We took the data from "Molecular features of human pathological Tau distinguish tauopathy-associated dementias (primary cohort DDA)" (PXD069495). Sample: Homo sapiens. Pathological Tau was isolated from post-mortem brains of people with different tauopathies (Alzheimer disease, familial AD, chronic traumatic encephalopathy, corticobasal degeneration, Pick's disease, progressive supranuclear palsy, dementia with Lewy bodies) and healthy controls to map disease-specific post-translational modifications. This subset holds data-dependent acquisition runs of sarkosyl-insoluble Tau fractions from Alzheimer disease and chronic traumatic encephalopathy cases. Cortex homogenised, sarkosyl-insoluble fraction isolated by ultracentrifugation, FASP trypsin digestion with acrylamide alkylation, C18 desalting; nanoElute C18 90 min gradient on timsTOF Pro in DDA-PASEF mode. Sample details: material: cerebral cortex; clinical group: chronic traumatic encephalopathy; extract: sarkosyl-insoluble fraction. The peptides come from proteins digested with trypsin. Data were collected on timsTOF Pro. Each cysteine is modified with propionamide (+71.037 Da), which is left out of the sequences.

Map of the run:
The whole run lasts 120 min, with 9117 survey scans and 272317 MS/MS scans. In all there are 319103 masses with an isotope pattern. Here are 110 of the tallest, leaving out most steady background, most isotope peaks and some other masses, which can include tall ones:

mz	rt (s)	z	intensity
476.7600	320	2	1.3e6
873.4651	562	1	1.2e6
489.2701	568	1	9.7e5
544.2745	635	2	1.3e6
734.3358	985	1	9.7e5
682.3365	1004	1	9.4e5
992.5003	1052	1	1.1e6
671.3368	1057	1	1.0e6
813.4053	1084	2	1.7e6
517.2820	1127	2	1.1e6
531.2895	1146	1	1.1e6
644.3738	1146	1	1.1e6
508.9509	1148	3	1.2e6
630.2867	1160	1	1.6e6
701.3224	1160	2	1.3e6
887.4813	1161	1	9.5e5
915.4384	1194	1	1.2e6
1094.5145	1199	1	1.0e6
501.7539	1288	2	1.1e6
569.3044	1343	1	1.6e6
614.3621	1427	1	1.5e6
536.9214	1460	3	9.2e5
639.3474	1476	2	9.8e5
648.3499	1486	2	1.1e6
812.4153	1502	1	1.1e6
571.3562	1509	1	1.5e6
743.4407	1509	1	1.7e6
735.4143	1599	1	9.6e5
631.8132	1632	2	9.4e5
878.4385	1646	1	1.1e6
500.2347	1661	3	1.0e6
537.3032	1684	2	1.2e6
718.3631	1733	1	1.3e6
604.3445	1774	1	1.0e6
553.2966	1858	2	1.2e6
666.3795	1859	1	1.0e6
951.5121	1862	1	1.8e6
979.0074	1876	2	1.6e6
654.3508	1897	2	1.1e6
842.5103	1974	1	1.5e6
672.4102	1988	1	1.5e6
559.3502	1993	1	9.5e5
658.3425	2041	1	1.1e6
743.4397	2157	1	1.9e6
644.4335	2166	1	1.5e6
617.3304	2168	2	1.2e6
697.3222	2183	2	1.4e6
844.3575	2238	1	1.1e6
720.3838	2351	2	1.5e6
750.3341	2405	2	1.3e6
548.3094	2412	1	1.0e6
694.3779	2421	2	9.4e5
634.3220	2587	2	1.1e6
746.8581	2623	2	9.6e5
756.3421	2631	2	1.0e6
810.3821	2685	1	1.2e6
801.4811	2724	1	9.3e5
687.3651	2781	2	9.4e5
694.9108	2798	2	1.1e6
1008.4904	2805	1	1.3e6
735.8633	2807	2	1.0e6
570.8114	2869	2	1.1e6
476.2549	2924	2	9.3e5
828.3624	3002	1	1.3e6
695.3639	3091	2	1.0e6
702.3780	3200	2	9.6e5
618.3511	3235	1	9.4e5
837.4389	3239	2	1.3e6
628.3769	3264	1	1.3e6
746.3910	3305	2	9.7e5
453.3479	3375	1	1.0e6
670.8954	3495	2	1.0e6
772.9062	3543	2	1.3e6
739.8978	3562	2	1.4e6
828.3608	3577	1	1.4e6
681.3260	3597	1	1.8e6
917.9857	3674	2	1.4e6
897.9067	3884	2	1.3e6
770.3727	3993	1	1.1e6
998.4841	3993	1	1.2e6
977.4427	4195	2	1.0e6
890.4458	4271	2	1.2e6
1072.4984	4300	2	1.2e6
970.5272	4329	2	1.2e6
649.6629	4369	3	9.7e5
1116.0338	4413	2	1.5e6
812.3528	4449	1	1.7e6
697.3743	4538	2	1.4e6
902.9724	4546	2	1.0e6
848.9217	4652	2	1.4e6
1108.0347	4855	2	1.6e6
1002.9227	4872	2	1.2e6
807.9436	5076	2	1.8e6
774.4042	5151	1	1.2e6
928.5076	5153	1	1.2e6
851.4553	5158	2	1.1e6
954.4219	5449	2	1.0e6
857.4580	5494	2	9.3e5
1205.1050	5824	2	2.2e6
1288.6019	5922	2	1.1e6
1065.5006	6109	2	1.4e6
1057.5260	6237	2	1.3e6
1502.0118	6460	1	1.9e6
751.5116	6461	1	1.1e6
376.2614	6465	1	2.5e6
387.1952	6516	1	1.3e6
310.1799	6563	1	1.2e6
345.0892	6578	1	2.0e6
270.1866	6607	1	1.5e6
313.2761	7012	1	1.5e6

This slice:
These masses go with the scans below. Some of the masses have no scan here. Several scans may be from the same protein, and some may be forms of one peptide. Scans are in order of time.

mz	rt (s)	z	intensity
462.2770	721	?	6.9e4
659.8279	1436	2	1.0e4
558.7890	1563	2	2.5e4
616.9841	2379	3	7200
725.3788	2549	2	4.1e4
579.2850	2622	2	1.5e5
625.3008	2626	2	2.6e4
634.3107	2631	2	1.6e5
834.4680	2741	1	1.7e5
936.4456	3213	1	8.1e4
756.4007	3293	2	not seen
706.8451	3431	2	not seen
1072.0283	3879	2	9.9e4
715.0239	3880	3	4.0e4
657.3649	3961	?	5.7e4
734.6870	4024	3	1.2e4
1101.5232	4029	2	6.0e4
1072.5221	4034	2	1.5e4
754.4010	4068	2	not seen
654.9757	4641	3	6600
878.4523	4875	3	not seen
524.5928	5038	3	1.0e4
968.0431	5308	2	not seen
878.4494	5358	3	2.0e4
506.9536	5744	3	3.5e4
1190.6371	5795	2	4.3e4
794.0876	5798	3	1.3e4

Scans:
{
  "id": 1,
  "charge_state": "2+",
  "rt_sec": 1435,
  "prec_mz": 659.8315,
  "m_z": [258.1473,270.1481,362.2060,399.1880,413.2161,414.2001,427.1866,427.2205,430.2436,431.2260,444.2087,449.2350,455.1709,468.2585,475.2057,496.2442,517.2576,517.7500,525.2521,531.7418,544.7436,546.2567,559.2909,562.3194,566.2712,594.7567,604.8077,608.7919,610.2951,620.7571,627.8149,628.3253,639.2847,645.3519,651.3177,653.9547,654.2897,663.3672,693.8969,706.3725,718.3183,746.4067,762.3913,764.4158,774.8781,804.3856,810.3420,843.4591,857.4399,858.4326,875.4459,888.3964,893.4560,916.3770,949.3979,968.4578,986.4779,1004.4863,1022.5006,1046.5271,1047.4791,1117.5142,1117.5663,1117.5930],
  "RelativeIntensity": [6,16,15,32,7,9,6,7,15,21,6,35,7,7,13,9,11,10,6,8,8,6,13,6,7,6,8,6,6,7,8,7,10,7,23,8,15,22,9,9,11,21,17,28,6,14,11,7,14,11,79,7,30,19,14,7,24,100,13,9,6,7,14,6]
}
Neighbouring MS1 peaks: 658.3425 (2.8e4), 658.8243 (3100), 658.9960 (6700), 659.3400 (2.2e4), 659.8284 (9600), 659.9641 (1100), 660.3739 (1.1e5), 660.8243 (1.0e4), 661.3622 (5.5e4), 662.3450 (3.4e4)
Peptide matches:
- SNIEE(-h2o)TTISSQK (50%)
- SNIEET(-h2o)TISSQK (30%)
- SNIEETT(-h2o)ISSQK (5%)
These differ only in where the modification sits.
From: Alpha-internexin (INA, Q16352)
Assignments (best match): 362.2060 y3 | 449.2350 y4 | 562.3194 y5 | 663.3672 y6 | 764.4158 y7 | 875.4459 y8 | 1004.4863 y9 | 1117.5663 y10 | 559.2909 y10 2+ | 444.2087 b4 | 258.1473 y2-NH3 | 431.2260 y4-H2O | 645.3519 y6-H2O | 746.4067 y7-H2O | 857.4399 y8-H2O | 986.4779 y9-H2O | 427.1866 b4-NH3 | 651.3177 prec-NH3 2+ | 427.2205 internal E(-h2o)TTI

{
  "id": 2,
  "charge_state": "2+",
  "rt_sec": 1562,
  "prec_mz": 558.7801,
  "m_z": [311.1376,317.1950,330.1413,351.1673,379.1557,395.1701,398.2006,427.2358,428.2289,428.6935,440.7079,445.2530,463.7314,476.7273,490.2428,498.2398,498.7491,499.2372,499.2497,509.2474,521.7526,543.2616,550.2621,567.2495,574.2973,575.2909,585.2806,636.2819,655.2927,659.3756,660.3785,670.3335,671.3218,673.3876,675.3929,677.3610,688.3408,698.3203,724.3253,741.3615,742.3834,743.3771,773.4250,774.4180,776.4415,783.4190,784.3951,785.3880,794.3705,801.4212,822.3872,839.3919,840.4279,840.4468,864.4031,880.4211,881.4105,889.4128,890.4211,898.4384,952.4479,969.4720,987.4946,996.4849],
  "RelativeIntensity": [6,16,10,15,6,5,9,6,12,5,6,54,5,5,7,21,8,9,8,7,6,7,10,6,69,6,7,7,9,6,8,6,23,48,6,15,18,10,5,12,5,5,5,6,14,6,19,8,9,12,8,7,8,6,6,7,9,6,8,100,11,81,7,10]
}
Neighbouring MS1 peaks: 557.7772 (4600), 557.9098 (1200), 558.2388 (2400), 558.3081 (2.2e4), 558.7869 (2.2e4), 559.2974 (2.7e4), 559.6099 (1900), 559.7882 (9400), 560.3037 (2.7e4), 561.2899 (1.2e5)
Peptide matches: no confident match

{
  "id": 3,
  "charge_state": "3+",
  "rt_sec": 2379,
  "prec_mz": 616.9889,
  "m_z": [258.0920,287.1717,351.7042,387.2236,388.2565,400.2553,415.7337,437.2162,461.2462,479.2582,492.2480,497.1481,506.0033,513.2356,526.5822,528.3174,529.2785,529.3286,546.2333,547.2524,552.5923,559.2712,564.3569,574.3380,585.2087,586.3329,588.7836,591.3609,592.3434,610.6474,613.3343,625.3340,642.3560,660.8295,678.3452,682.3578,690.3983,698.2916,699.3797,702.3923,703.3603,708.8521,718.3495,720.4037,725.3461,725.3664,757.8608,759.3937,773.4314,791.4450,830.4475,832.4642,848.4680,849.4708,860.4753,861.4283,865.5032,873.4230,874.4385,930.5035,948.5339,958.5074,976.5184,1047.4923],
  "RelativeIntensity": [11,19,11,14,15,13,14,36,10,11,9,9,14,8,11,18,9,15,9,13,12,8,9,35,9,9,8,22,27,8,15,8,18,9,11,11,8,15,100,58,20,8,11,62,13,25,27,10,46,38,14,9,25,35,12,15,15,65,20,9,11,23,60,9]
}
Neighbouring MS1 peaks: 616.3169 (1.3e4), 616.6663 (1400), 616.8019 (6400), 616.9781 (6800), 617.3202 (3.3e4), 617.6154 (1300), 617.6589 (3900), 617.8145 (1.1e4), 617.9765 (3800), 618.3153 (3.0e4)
Peptide matches:
- EIVHIQAGQCGNQIGT(-h2o)K (85%)
From: Tubulin beta-6 chain (TUBB6, Q9BUF5)
Assignments: 287.1717 y3 | 400.2553 y4 | 528.3174 y5 | 642.3560 y6 | 699.3797 y7 | 873.4230 y8 | 437.2162 y8 2+ | 479.2582 b4 | 592.3434 b5 | 720.4037 b6 | 791.4450 b7 | 848.4680 b8 | 976.5184 b9 | 725.3461 b13 2+ | 625.3340 y6-NH3 | 682.3578 y7-NH3 | 492.2480 y9-H2O 2+ | 461.2462 b4-H2O | 574.3380 b5-H2O | 702.3923 b6-H2O | 351.7042 b6-H2O 2+ | 773.4314 b7-H2O | 387.2236 b7-H2O 2+ | 830.4475 b8-H2O | 415.7337 b8-H2O 2+ | 958.5074 b9-H2O

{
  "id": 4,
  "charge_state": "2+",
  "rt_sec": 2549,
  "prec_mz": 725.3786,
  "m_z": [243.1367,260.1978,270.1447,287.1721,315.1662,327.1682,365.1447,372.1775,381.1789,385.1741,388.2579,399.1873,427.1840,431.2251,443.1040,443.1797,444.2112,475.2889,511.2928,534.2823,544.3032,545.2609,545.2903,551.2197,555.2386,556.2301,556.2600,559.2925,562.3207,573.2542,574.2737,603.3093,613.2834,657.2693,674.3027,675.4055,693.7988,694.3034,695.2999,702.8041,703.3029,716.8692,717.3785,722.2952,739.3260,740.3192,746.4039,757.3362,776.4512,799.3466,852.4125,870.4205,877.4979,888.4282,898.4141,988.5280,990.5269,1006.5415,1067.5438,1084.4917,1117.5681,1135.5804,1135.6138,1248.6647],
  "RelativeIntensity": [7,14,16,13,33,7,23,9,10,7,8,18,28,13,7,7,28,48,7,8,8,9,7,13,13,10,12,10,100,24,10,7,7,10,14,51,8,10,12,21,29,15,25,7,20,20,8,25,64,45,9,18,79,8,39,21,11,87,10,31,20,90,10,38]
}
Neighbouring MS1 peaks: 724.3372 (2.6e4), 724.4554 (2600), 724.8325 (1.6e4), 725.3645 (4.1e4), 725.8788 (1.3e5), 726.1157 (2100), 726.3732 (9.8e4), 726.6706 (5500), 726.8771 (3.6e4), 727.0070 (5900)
Peptide matches:
- SNIEETTISSQKI (99%)
From: Alpha-internexin (INA, Q16352)
Assignments: 260.1978 y2 | 388.2579 y3 | 475.2889 y4 | 562.3207 y5 | 675.4055 y6 | 776.4512 y7 | 877.4979 y8 | 1006.5415 y9 | 1135.5804 y10 | 1248.6647 y11 | 315.1662 b3 | 444.2112 b4 | 573.2542 b5 | 674.3027 b6 | 888.4282 b8 | 544.3032 y5-H2O | 545.2903 y5-NH3 | 988.5280 y9-H2O | 1117.5681 y10-H2O | 559.2925 y10-H2O 2+ | 427.1840 b4-NH3 | 555.2386 b5-H2O | 556.2301 b5-NH3 | 657.2693 b6-NH3 | 757.3362 b7-H2O | 870.4205 b8-H2O | 287.1721 a3 | 545.2609 a5 | 716.8692 prec-NH3 2+ | 243.1367 internal IE | 372.1775 internal IEE | 431.2251 internal SSQK

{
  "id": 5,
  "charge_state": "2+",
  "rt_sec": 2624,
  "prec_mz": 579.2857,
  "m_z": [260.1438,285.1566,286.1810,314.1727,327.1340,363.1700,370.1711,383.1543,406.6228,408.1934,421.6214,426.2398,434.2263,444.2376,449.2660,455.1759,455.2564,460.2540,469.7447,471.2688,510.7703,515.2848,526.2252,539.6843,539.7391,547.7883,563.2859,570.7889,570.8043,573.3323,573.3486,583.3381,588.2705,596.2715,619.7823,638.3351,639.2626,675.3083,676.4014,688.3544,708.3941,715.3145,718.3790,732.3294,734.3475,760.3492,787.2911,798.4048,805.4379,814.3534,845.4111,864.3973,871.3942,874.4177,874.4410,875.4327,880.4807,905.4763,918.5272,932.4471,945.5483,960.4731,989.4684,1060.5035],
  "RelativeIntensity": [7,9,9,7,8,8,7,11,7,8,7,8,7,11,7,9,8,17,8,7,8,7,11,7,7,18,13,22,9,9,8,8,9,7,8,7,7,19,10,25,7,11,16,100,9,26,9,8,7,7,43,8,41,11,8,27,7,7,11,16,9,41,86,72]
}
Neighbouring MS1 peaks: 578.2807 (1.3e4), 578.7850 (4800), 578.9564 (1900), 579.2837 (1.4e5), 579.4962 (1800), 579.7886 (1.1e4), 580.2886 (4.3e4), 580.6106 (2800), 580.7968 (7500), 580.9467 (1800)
Peptide matches:
- PAGSLGSYSYR (99%)
From: Prostaglandin-H2 D-isomerase (PTGDS, P41222)
Assignments: 588.2705 y4 | 675.3083 y5 | 732.3294 y6 | 845.4111 y7 | 932.4471 y8 | 989.4684 y9 | 1060.5035 y10 | 426.2398 b5

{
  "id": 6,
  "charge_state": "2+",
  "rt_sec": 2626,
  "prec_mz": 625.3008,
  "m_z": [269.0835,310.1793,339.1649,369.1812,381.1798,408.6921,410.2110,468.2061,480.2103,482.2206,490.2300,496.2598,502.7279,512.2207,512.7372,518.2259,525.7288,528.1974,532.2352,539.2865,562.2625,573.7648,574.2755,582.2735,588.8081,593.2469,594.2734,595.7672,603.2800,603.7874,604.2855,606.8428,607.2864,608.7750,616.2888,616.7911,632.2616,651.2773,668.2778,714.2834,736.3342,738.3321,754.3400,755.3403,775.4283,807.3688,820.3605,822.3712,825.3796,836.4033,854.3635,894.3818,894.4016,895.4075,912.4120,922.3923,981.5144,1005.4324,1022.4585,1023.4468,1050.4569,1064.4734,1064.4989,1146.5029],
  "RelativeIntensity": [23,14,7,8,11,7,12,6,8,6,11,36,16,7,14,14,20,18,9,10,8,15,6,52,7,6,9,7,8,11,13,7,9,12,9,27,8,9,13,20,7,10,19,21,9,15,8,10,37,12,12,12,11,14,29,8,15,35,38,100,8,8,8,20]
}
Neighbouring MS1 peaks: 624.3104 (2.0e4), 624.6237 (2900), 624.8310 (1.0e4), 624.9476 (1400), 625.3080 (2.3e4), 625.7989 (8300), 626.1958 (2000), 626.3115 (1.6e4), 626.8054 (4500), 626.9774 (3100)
Peptide matches: unassigned

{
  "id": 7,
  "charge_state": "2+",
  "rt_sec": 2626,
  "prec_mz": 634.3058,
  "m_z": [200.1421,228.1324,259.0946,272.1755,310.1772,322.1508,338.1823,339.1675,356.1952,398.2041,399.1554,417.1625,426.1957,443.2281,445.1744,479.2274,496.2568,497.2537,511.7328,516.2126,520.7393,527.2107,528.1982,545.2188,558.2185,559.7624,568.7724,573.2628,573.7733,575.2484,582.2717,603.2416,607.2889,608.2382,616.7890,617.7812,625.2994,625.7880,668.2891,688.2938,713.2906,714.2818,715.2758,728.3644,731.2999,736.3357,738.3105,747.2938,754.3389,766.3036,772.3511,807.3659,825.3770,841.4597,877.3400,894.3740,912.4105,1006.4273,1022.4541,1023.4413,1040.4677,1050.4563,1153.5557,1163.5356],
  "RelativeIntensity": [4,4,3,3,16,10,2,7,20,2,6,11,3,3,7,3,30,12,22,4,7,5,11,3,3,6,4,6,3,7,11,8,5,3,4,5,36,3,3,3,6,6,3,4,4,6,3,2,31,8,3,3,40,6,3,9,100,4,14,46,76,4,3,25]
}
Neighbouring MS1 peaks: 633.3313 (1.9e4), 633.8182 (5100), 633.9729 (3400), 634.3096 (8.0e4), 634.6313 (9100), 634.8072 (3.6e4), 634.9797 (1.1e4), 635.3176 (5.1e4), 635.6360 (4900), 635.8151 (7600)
Peptide matches:
- NLQSAEEWYK (99%)
From: Alpha-internexin (INA, Q16352)
Assignments: 310.1772 y2 | 496.2568 y3 | 625.2994 y4 | 754.3389 y5 | 825.3770 y6 | 912.4105 y7 | 1040.4677 y8 | 520.7393 y8 2+ | 1153.5557 y9 | 228.1324 b2 | 356.1952 b3 | 443.2281 b4 | 772.3511 b7 | 479.2274 y3-NH3 | 607.2889 y4-H2O | 736.3357 y5-H2O | 807.3659 y6-H2O | 1022.4541 y8-H2O | 1023.4413 y8-NH3 | 511.7328 y8-H2O 2+ | 568.7724 y9-NH3 2+ | 338.1823 b3-H2O | 339.1675 b3-NH3 | 426.1957 b4-NH3 | 200.1421 a2 | 625.7880 prec-NH3 2+ | 259.0946 internal EE | 417.1625 internal SAEE | 445.1744 internal EEW | 516.2126 internal AEEW | 608.2382 internal EEWY

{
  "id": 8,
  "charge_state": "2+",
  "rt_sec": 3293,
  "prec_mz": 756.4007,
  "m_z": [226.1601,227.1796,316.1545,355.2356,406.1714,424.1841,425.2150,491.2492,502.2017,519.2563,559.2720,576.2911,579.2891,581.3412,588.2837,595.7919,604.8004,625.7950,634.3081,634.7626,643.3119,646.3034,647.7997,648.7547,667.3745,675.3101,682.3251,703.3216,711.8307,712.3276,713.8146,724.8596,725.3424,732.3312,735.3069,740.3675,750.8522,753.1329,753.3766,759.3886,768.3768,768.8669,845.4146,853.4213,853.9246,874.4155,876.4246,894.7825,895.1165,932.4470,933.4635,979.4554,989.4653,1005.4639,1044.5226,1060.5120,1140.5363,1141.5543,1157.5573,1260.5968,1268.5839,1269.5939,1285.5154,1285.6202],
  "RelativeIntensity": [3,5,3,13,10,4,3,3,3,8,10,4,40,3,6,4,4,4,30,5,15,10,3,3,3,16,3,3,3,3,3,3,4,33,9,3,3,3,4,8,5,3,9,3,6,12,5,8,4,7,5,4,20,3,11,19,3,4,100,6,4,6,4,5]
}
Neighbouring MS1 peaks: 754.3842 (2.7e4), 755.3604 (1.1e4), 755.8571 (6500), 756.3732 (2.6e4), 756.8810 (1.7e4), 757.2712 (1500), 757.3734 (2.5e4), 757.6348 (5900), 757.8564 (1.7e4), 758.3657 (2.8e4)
Compared with scan 5, the neutral mass is about 354.23 Da heavier. Recurring here: scan 5's y4, y5, y6, y7, y8, y9 and y10.
Peptide matches:
- LLQPAGSLGSYSYR (99%)
From: Prostaglandin-H2 D-isomerase (PTGDS, P41222)
Assignments: 425.2150 y3 | 588.2837 y4 | 675.3101 y5 | 732.3312 y6 | 845.4146 y7 | 932.4470 y8 | 989.4653 y9 | 1060.5120 y10 | 1157.5573 y11 | 579.2891 y11 2+ | 1285.6202 y12 | 643.3119 y12 2+ | 355.2356 b3 | 667.3745 b7 | 1140.5363 y11-NH3 | 1268.5839 y12-NH3 | 634.3081 y12-H2O 2+ | 1269.5939 y12-NH3 iso1

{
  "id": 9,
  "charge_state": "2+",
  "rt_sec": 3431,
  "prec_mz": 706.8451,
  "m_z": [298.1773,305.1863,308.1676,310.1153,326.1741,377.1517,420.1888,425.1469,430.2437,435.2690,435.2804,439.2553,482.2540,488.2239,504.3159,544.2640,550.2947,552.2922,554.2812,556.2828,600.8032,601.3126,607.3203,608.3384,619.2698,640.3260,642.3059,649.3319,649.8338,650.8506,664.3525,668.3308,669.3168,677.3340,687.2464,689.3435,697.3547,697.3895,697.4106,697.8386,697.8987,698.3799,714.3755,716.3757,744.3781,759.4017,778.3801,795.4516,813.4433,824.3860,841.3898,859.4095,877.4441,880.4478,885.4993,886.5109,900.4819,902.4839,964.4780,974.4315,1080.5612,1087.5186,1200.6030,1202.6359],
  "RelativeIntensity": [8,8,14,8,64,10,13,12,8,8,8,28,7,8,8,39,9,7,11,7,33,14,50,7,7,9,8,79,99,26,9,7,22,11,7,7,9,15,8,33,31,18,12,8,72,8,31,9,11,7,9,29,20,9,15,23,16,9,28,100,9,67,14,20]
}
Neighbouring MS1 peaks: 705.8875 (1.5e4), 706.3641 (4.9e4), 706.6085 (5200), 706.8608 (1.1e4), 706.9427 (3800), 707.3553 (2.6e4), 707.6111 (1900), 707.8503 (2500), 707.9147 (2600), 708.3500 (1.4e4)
Peptide matches:
- DPLLDDHGDFIR (99%)
From: Unconventional myosin-VI (MYO6, Q9UM54)
Assignments: 435.2690 y3 | 550.2947 y4 | 607.3203 y5 | 744.3781 y6 | 859.4095 y7 | 974.4315 y8 | 1087.5186 y9 | 544.2640 y9 2+ | 1200.6030 y10 | 600.8032 y10 2+ | 649.3319 y11 2+ | 326.1741 b3 | 439.2553 b4 | 554.2812 b5 | 669.3168 b6 | 841.3898 y7-H2O | 640.3260 y11-H2O 2+ | 298.1773 a3 | 697.8386 prec-H2O 2+ | 310.1153 internal DHG | 649.8338 y11 2+ iso1

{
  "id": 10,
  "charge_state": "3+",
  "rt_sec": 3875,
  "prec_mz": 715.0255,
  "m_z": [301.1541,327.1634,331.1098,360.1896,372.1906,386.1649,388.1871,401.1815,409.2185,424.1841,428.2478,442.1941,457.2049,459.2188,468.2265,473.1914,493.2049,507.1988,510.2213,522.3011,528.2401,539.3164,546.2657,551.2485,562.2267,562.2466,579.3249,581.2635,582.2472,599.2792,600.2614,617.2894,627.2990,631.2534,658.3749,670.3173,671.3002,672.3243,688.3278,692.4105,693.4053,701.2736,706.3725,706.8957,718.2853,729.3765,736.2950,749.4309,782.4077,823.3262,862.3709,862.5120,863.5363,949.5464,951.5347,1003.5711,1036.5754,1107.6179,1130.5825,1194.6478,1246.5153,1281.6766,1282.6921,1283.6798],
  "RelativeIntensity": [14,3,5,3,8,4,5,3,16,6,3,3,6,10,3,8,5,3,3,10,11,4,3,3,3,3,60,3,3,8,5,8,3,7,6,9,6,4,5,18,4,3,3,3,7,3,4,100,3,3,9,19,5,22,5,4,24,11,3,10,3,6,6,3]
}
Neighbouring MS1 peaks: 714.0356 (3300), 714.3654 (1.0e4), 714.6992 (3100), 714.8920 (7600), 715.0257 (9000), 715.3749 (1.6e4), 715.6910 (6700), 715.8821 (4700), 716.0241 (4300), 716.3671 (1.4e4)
Peptide matches:
- SNVASSAACSSASSLGLGLAYR (99%)
From: Alpha-internexin (INA, Q16352)
Assignments: 409.2185 y3 | 522.3011 y4 | 579.3249 y5 | 692.4105 y6 | 749.4309 y7 | 862.5120 y8 | 949.5464 y9 | 1036.5754 y10 | 1107.6179 y11 | 1194.6478 y12 | 1281.6766 y13 | 301.1541 b3 | 372.1906 b4 | 459.2188 b5 | 617.2894 b7 | 688.3278 b8 | 862.3709 b9 | 442.1941 b5-NH3 | 528.2401 b6-H2O | 599.2792 b7-H2O | 600.2614 b7-NH3 | 670.3173 b8-H2O | 671.3002 b8-NH3

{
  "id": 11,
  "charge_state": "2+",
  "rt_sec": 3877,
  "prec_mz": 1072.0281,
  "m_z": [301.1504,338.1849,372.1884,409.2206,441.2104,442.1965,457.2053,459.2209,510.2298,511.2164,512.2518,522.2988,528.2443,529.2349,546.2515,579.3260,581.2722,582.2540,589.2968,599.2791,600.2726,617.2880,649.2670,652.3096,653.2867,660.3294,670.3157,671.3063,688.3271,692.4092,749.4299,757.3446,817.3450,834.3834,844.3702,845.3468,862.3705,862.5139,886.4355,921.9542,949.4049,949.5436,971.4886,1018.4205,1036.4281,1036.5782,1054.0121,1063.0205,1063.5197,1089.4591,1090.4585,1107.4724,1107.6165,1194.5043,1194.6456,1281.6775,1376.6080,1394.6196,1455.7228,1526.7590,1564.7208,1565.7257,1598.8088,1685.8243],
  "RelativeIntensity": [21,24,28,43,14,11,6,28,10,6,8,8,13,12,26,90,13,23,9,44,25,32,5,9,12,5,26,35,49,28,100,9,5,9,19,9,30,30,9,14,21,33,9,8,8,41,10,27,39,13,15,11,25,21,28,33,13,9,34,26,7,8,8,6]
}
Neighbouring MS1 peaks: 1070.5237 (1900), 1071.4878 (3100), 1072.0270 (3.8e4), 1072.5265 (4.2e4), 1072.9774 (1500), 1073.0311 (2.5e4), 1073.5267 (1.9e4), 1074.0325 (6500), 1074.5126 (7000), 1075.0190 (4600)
Same neutral mass as scan 10, at another charge and at about the same time. The peaks in common include scan 10's y6, y7, y8, y9, y10, y11, y12 and y13.
Peptide matches:
- SNVASSAACSSASSLGLGLAYR (99%)
From: Alpha-internexin (INA, Q16352)
Assignments: 338.1849 y2 | 409.2206 y3 | 522.2988 y4 | 579.3260 y5 | 692.4092 y6 | 749.4299 y7 | 862.5139 y8 | 949.5436 y9 | 1036.5782 y10 | 1107.6165 y11 | 1194.6456 y12 | 1281.6775 y13 | 1455.7228 y14 | 1526.7590 y15 | 886.4355 y18 2+ | 921.9542 y19 2+ | 971.4886 y20 2+ | 301.1504 b3 | 372.1884 b4 | 459.2209 b5 | 546.2515 b6 | 617.2880 b7 | 688.3271 b8 | 862.3705 b9 | 949.4049 b10 | 1036.4281 b11 | 1107.4724 b12 | 1194.5043 b13 | 1394.6196 b15 | 1564.7208 b17 | 441.2104 b5-H2O | 442.1965 b5-NH3 | 528.2443 b6-H2O | 599.2791 b7-H2O | 670.3157 b8-H2O | 845.3468 b9-NH3 | 1018.4205 b11-H2O | 1089.4591 b12-H2O | 1376.6080 b15-H2O | 589.2968 a7 | 660.3294 a8 | 1063.0205 prec-H2O 2+ | 1063.5197 prec-NH3 2+ | 1090.4585 b12-H2O iso1 | 1565.7257 b17 iso1

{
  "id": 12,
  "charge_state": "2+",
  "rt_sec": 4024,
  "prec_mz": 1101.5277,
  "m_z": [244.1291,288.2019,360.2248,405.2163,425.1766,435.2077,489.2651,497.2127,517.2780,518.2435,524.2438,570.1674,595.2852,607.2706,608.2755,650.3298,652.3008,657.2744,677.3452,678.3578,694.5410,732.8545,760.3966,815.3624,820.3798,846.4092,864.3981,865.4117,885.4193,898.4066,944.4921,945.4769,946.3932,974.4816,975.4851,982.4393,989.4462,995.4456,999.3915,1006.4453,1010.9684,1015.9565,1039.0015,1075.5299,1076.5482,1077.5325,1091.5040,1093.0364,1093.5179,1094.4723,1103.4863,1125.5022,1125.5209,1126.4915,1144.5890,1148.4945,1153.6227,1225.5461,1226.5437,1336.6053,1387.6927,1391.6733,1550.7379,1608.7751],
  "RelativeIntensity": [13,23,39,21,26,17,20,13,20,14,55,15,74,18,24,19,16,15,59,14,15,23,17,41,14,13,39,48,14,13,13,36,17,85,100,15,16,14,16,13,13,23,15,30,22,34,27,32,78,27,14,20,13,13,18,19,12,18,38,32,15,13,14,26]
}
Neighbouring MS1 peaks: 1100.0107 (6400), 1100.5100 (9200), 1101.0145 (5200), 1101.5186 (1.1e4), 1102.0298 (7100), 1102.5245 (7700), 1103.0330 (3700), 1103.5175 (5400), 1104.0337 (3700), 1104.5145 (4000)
Peptide matches:
- HSAEVAGYQDSIGQLENDLR (90%)
From: Alpha-internexin (INA, Q16352)
Assignments: 288.2019 y2 | 517.2780 y4 | 1144.5890 y10 | 1387.6927 y12 | 1550.7379 y13 | 425.1766 b4 | 524.2438 b5 | 595.2852 b6 | 652.3008 b7 | 815.3624 b8

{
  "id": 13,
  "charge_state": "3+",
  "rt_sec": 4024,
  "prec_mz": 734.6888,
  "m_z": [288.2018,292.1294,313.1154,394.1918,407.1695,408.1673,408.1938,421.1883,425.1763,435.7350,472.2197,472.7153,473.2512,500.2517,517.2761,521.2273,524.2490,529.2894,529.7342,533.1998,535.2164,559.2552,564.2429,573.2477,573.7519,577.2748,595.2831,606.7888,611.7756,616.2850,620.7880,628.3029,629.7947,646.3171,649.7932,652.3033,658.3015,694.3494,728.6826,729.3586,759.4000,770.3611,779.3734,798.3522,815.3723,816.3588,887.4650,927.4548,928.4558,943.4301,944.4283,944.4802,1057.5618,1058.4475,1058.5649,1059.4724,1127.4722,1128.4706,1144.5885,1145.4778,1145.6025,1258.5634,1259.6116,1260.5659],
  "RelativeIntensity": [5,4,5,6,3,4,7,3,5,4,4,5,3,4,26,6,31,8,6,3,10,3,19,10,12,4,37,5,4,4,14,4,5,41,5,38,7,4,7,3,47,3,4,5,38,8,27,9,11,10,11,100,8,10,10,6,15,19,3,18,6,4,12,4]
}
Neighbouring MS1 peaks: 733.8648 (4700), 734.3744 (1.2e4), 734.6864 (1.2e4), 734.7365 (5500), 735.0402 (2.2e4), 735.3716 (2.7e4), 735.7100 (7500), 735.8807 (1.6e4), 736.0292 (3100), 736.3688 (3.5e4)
The same neutral mass as scan 12, in a different charge state and at about the same time. Recurring here: that scan's b4, b5, b6, b7, b8, y2, y4 and y10.
Peptide matches:
- HSAEVAGYQDSIGQLENDLR (99%)
From: Alpha-internexin (INA, Q16352)
Assignments: 288.2018 y2 | 517.2761 y4 | 646.3171 y5 | 759.4000 y6 | 887.4650 y7 | 944.4802 y8 | 1057.5618 y9 | 529.2894 y9 2+ | 1144.5885 y10 | 1259.6116 y11 | 694.3494 y12 2+ | 425.1763 b4 | 524.2490 b5 | 595.2831 b6 | 652.3033 b7 | 815.3723 b8 | 408.1938 b8 2+ | 943.4301 b9 | 472.2197 b9 2+ | 1058.4475 b10 | 529.7342 b10 2+ | 1145.4778 b11 | 573.2477 b11 2+ | 1258.5634 b12 | 629.7947 b12 2+ | 658.3015 b13 2+ | 500.2517 y4-NH3 | 628.3029 y5-H2O | 927.4548 y8-NH3 | 407.1695 b4-H2O | 577.2748 b6-H2O | 521.2273 b10-NH3 2+ | 1127.4722 b11-H2O | 1128.4706 b11-NH3 | 564.2429 b11-H2O 2+ | 620.7880 b12-H2O 2+ | 649.7932 b13-NH3 2+ | 770.3611 b15-NH3 2+ | 728.6826 prec-H2O 3+ | 292.1294 internal YQ | 573.7519 b11 2+ iso1 | 944.4283 b9 iso1 | 1058.5649 y9 iso1

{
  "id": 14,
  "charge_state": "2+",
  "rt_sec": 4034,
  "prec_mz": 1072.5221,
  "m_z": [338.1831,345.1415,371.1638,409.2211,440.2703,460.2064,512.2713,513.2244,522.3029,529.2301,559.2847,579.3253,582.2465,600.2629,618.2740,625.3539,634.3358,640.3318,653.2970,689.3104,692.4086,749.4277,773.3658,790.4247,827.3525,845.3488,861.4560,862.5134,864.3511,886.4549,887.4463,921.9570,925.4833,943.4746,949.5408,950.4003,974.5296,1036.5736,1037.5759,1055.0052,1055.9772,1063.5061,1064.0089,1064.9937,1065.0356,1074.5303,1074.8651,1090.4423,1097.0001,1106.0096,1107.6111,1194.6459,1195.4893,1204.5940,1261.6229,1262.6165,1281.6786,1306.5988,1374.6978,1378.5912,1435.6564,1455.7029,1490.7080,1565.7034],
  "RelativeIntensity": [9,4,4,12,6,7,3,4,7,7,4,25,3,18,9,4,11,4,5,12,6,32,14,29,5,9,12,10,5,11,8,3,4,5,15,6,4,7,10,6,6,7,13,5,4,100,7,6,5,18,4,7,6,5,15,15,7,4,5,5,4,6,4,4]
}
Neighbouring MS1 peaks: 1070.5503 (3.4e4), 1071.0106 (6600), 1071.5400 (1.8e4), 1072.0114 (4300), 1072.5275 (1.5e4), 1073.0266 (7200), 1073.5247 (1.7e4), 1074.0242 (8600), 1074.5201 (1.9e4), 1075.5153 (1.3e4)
Against scan 10, this peptide measures about 0.97 Da heavier. Recurring here: that scan's y6, y7, y8, y9, y10, y11, y12 and y13. Shifted by that mass: that scan's b7 to 618.2740, b8 to 689.3104.
Peptide matches:
- SN(deam)VASSAACSSASSLGLGLAYR (95%)
From: Alpha-internexin (INA, Q16352)
Assignments: 338.1831 y2 | 409.2211 y3 | 522.3029 y4 | 579.3253 y5 | 692.4086 y6 | 749.4277 y7 | 862.5134 y8 | 949.5408 y9 | 1036.5736 y10 | 1107.6111 y11 | 1194.6459 y12 | 1281.6786 y13 | 1455.7029 y14 | 921.9570 y19 2+ | 460.2064 b5 | 618.2740 b7 | 689.3104 b8 | 950.4003 b10 | 1195.4893 b13 | 1565.7034 b17 | 529.2301 b6-H2O | 600.2629 b7-H2O | 845.3488 b9-H2O | 1090.4423 b12-H2O | 1378.5912 b15-NH3 | 1063.5061 prec-H2O 2+ | 1064.0089 prec-NH3 2+

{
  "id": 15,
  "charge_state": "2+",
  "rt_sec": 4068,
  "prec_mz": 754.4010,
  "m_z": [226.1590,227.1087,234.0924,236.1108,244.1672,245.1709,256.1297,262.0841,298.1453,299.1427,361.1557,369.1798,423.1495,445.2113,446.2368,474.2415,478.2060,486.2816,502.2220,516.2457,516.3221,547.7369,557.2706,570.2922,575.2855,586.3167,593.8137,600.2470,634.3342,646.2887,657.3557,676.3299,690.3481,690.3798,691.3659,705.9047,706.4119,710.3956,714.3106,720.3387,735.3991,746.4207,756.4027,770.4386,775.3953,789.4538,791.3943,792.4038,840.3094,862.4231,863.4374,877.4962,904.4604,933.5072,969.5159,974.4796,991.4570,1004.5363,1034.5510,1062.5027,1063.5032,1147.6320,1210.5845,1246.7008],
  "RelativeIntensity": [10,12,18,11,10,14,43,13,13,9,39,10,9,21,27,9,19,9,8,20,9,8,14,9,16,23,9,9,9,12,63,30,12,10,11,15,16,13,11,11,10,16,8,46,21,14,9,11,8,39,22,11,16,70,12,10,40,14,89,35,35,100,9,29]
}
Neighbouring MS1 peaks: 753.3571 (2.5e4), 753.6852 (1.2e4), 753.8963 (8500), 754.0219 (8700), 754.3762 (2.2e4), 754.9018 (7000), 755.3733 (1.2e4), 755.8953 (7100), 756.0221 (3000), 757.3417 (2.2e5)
Peptide matches:
- SCVITYLAQVDPK (99%)
From: START domain-containing protein 10 (STARD10, Q9Y365)
Assignments: 244.1672 y2 | 586.3167 y5 | 657.3557 y6 | 770.4386 y7 | 933.5072 y8 | 1034.5510 y9 | 1147.6320 y10 | 1246.7008 y11 | 262.0841 b2 | 361.1557 b3 | 474.2415 b4 | 575.2855 b5 | 557.2706 b5-H2O | 720.3387 b6-H2O | 904.4604 b8-H2O | 234.0924 a2

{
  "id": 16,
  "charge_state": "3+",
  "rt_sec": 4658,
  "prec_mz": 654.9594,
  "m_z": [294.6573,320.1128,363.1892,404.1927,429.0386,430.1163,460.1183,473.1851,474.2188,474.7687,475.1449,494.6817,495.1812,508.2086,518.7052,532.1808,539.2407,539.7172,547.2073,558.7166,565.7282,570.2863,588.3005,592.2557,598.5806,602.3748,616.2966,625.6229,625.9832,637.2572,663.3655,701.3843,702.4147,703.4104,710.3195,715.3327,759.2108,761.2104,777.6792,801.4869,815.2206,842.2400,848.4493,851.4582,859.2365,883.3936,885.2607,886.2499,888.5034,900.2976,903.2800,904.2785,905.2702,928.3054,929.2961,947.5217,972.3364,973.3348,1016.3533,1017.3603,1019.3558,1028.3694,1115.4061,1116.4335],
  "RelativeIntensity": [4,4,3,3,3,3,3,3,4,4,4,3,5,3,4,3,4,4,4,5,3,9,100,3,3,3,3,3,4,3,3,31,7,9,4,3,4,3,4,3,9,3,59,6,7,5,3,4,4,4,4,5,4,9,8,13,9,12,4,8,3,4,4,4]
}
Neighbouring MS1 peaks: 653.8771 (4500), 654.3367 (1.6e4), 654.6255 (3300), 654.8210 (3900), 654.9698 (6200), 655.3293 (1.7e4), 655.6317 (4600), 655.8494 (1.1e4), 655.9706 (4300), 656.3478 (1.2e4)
Peptide matches:
- AQGFTEDTIVFLPQTDK and an iron(III) ion in place of three protons (+52.911 Da), position not fixed by the fragments (40%)
From: Prostaglandin-H2 D-isomerase (PTGDS, P41222), if the peptide is right
Assignments: 363.1892 y3 | 588.3005 y5 | 294.6573 y5 2+ | 701.3843 y6 | 848.4493 y7 | 947.5217 y8 | 404.1927 b4 | 903.2800 b8 | 1016.3533 b9 | 1115.4061 b10 | 474.2188 y4-NH3 | 570.2863 y5-H2O | 885.2607 b8-H2O | 886.2499 b8-NH3

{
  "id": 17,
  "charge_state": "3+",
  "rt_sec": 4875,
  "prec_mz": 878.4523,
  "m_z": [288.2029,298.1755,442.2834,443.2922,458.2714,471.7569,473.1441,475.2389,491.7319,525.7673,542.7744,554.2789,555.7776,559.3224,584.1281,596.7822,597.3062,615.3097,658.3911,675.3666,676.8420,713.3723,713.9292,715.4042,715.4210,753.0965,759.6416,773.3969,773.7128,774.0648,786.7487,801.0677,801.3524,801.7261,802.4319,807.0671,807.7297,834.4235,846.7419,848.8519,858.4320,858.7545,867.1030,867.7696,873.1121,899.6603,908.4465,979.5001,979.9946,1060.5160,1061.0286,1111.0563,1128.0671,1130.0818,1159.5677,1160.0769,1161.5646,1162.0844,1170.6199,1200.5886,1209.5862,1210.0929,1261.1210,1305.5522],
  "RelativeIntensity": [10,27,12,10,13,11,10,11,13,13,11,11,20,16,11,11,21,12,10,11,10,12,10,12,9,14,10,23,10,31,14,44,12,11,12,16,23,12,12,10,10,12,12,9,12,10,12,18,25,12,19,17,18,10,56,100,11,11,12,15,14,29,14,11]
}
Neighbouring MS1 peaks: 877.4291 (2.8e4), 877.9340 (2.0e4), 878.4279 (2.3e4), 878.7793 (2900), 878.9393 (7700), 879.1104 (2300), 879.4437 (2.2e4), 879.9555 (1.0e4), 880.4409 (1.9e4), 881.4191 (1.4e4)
Peptide matches:
- LTTPTYGDLNHLVSATM(ox)SGVTT(-h2o)SLR (50%)
- LTTPTYGDLNHLVSATM(ox)SGVTTS(-h2o)LR (35%)
- LTTPTYGDLNHLVSATM(ox)SGVT(-h2o)TSLR (5%)
These differ only in where the modification sits.
From: Tubulin beta-6 chain (TUBB6, Q9BUF5)
Assignments (best match): 288.2029 y2 | 458.2714 y4 | 559.3224 y5 | 658.3911 y6 | 715.4042 y7 | 802.4319 y8 | 475.2389 y9 2+ | 525.7673 y10 2+ | 1060.5160 y20 2+ | 1111.0563 y21 2+ | 1159.5677 y22 2+ | 1210.0929 y23 2+ | 807.0671 y23 3+ | 713.3723 b13 2+ | 298.1755 b3-H2O | 834.4235 b16-NH3 2+ | 1160.0769 y22 2+ iso1

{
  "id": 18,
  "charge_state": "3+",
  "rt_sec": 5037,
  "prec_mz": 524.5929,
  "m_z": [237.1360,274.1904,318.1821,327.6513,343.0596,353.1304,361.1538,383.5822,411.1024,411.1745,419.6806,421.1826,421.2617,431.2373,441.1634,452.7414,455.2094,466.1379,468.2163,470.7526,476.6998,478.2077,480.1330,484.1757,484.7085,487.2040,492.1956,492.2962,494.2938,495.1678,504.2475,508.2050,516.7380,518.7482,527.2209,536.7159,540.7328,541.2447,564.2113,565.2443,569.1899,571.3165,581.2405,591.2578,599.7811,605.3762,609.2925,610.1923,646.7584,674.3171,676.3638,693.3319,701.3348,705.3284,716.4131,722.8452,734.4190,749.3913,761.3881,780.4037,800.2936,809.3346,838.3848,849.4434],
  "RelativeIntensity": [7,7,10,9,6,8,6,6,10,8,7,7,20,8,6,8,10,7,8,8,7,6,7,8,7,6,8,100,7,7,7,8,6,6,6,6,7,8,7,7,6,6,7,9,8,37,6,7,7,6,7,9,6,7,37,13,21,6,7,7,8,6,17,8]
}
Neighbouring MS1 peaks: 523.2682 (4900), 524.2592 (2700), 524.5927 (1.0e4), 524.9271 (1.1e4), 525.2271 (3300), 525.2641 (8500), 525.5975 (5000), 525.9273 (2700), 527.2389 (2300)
Peptide matches:
- KVESLLDELAFVR with an iron(III) ion in place of three protons (+52.911 Da); the site is not settled (90%)
From: Alpha-internexin (INA, Q16352)
Assignments: 274.1904 y2 | 421.2617 y3 | 492.2962 y4 | 605.3762 y5 | 734.4190 y6 | 849.4434 y7 | 419.6806 b7 2+ | 540.7328 b9 2+ | 716.4131 y6-H2O | 480.1330 b4-NH3 | 318.1821 internal AFV

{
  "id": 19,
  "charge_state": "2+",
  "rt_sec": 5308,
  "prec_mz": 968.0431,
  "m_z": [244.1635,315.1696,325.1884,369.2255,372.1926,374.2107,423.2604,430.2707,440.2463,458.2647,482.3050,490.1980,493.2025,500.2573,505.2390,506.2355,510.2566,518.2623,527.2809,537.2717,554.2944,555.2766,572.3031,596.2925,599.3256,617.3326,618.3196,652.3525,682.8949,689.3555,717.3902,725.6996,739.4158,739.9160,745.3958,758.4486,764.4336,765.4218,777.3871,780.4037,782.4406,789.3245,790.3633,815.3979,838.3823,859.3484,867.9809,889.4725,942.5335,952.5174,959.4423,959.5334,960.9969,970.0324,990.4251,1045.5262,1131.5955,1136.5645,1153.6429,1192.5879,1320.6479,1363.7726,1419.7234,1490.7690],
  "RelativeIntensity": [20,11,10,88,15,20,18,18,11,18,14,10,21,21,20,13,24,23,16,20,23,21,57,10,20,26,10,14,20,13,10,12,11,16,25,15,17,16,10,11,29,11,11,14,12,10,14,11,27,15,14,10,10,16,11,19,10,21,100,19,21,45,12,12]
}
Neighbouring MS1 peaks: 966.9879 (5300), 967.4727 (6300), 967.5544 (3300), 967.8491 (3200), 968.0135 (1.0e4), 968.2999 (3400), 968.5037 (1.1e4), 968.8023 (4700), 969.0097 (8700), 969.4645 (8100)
Peptide matches:
- SISGLNPLPNPSYLLPPR (90%)
From: Alpha-internexin (INA, Q16352)
Assignments: 369.2255 y3 | 482.3050 y4 | 758.4486 y6 | 942.5335 y8 | 1153.6429 y10 | 1363.7726 y12 | 739.4158 y13 2+ | 867.9809 y16 2+ | 458.2647 b5 | 572.3031 b6 | 782.4406 b8 | 440.2463 b5-H2O | 554.2944 b6-H2O | 555.2766 b6-NH3 | 764.4336 b8-H2O | 765.4218 b8-NH3 | 959.5334 prec-NH3 2+ | 325.1884 internal LNP | 739.9160 y13 2+ iso1

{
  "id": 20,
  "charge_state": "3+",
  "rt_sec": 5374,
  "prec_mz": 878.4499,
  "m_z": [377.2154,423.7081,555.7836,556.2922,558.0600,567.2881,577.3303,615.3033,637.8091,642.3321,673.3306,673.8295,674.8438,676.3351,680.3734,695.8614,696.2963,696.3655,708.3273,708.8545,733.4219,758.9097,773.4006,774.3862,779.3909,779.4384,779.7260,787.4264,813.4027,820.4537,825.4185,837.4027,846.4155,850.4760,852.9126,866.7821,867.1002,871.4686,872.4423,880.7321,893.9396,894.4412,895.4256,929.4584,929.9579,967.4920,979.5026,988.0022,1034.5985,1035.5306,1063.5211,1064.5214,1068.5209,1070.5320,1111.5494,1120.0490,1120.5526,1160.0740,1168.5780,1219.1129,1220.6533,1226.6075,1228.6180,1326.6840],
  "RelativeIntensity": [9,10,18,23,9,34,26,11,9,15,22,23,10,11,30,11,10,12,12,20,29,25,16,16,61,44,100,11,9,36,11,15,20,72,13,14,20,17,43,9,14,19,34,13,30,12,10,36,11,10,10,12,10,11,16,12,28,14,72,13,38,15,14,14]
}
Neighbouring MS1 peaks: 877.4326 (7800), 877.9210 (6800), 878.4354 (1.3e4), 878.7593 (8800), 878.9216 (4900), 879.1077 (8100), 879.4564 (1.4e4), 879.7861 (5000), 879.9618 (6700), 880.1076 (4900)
Peptide matches:
- LT(-h2o)TPTYGDLNHLVSATM(ox)SGVTTSLR (30%)
- LTT(-h2o)PTYGDLNHLVSATM(ox)SGVTTSLR (10%)
These differ only in where the modification sits.
From: Tubulin beta-6 chain (TUBB6, Q9BUF5), if the peptide is right
Assignments (best match): 577.3303 y5 | 733.4219 y7 | 820.4537 y8 | 967.4920 y9 | 1226.6075 y12 | 988.0022 y19 2+ | 1120.0490 y21 2+ | 1168.5780 y22 2+ | 779.3909 y22 3+ | 1219.1129 y23 2+ | 979.5026 y19-NH3 2+ | 1111.5494 y21-NH3 2+ | 1160.0740 y22-NH3 2+ | 377.2154 b4-H2O | 695.8614 b13-NH3 2+ | 774.3862 b15-H2O 2+ | 825.4185 b16-NH3 2+ | 1070.5320 b21-H2O 2+ | 872.4423 prec-H2O 3+ | 696.3655 b13-NH3 2+ iso1 | 779.7260 y22 3+ iso1 | 1120.5526 y21 2+ iso1

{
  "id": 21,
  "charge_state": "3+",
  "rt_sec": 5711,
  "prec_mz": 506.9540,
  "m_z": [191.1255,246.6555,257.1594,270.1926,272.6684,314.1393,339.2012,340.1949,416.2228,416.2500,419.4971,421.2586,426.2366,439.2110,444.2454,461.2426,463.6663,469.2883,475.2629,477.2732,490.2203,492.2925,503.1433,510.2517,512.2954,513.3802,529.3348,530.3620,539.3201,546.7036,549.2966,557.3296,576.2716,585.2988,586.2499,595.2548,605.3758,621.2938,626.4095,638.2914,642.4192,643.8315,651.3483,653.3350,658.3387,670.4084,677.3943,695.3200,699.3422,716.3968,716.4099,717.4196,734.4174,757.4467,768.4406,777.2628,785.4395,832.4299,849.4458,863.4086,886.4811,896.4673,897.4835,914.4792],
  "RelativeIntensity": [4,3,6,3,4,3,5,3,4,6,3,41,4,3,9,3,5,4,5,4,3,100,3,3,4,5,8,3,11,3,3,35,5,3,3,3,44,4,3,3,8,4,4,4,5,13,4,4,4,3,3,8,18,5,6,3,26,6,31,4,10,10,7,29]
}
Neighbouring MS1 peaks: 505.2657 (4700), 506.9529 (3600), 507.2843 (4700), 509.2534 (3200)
Compared with scan 18, this peptide measures about 52.92 Da lighter. Recurring here: that scan's y3, y4, y5, y6 and y7.
Peptide matches:
- KVESLLDELAFVR (99%)
From: Alpha-internexin (INA, Q16352)
Assignments: 421.2586 y3 | 492.2925 y4 | 605.3758 y5 | 734.4174 y6 | 849.4458 y7 | 444.2454 b4 | 557.3296 b5 | 670.4084 b6 | 785.4395 b7 | 914.4792 b8 | 257.1594 y2-NH3 | 475.2629 y4-NH3 | 716.4099 y6-H2O | 416.2228 y7-H2O 2+ | 339.2012 b3-H2O | 426.2366 b4-H2O | 539.3201 b5-H2O | 896.4673 b8-H2O | 416.2500 a4 | 529.3348 a5 | 642.4192 a6 | 757.4467 a7 | 886.4811 a8 | 461.2426 internal ELAF

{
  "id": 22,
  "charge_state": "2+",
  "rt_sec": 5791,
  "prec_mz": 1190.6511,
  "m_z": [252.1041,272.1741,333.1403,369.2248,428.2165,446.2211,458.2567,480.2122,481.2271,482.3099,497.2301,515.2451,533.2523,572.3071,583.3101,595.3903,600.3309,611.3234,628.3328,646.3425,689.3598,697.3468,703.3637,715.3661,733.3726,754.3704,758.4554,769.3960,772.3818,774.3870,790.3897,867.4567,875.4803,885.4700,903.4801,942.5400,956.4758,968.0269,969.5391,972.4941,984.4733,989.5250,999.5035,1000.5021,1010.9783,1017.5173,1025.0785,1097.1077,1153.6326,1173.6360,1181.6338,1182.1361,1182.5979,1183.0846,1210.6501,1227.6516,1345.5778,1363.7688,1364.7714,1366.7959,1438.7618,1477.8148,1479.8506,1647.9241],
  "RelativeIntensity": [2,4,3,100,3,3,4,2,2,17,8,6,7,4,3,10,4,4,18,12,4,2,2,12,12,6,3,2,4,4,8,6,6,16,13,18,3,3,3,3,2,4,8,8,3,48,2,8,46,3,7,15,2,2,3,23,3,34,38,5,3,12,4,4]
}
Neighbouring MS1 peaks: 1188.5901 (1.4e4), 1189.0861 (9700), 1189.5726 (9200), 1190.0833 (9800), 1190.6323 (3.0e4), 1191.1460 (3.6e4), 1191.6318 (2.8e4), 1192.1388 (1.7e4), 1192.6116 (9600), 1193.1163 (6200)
Relative to scan 19, this peptide measures about 445.22 Da heavier. The peaks in common include scan 19's y3, y4, y6, y8, y10 and y12. Moved by the same mass: that scan's b5 to 903.4801 (b10 here), b6 to 1017.5173 (b11 here), b8 to 1227.6516 (b13 here).
Peptide matches:
- STSGLSISGLNPLPNPSYLLPPR (99%)
From: Alpha-internexin (INA, Q16352)
Assignments: 272.1741 y2 | 369.2248 y3 | 482.3099 y4 | 595.3903 y5 | 758.4554 y6 | 942.5400 y8 | 1153.6326 y10 | 1363.7688 y12 | 1477.8148 y13 | 1647.9241 y15 | 968.0269 y18 2+ | 333.1403 b4 | 446.2211 b5 | 533.2523 b6 | 646.3425 b7 | 733.3726 b8 | 790.3897 b9 | 903.4801 b10 | 1017.5173 b11 | 1227.6516 b13 | 1438.7618 b15 | 428.2165 b5-H2O | 515.2451 b6-H2O | 628.3328 b7-H2O | 715.3661 b8-H2O | 772.3818 b9-H2O | 885.4700 b10-H2O | 999.5035 b11-H2O | 1000.5021 b11-NH3 | 1210.6501 b13-NH3 | 875.4803 a10 | 989.5250 a11 | 1181.6338 prec-H2O 2+ | 1182.1361 prec-NH3 2+ | 1364.7714 y12 iso1

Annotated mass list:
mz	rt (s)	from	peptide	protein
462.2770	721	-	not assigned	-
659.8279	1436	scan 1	SNIEE(-h2o)TTISSQK (site uncertain)	INA
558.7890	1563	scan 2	not assigned	-
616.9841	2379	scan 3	EIVHIQAGQCGNQIGT(-h2o)K	TUBB6
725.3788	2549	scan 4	SNIEETTISSQKI	INA
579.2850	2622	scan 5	PAGSLGSYSYR	PTGDS
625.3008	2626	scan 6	not assigned	-
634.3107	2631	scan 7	NLQSAEEWYK	INA
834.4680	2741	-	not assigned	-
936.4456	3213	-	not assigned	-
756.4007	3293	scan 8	LLQPAGSLGSYSYR	PTGDS
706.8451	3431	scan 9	DPLLDDHGDFIR	MYO6
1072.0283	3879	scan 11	SNVASSAACSSASSLGLGLAYR	INA
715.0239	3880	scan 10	SNVASSAACSSASSLGLGLAYR	INA
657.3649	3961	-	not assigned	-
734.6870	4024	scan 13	HSAEVAGYQDSIGQLENDLR	INA
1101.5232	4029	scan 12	HSAEVAGYQDSIGQLENDLR	INA
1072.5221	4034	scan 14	SN(deam)VASSAACSSASSLGLGLAYR	INA
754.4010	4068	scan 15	SCVITYLAQVDPK	STARD10
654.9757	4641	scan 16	AQGFTEDTIVFLPQTDK, carrying an iron(III) ion in place of three protons (+52.911 Da) at an undetermined site (only a guess)	PTGDS, if the peptide is right
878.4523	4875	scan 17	LTTPTYGDLNHLVSATM(ox)SGVTT(-h2o)SLR (site uncertain)	TUBB6
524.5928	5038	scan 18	KVESLLDELAFVR plus an iron(III) ion in place of three protons (+52.911 Da), site not determined	INA
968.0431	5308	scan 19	SISGLNPLPNPSYLLPPR	INA
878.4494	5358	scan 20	LT(-h2o)TPTYGDLNHLVSATM(ox)SGVTTSLR (only a guess)	TUBB6, if the peptide is right
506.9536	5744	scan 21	KVESLLDELAFVR	INA
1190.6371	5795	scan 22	STSGLSISGLNPLPNPSYLLPPR	INA
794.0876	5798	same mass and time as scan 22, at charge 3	STSGLSISGLNPLPNPSYLLPPR	INA

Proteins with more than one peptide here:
- Scans 1, 4, 7, 10, 11, 12, 13, 14, 18, 19, 21 and 22: 8 peptides of Alpha-internexin (INA, Q16352). These scans cover residues 46-67, 216-228, 279-288, 347-366, 408-430 and 487-499 of its 499 residues.
- Scans 3 and 17: 2 peptides of Tubulin beta-6 chain (TUBB6, Q9BUF5). These scans cover residues 3-19 and 217-241 of its 446 residues. Scan 20 may belong here too.
- Scans 5 and 8: 2 peptides of Prostaglandin-H2 D-isomerase (PTGDS, P41222). These scans cover residues 95-108 of its 190 residues. Scan 16 may belong here too.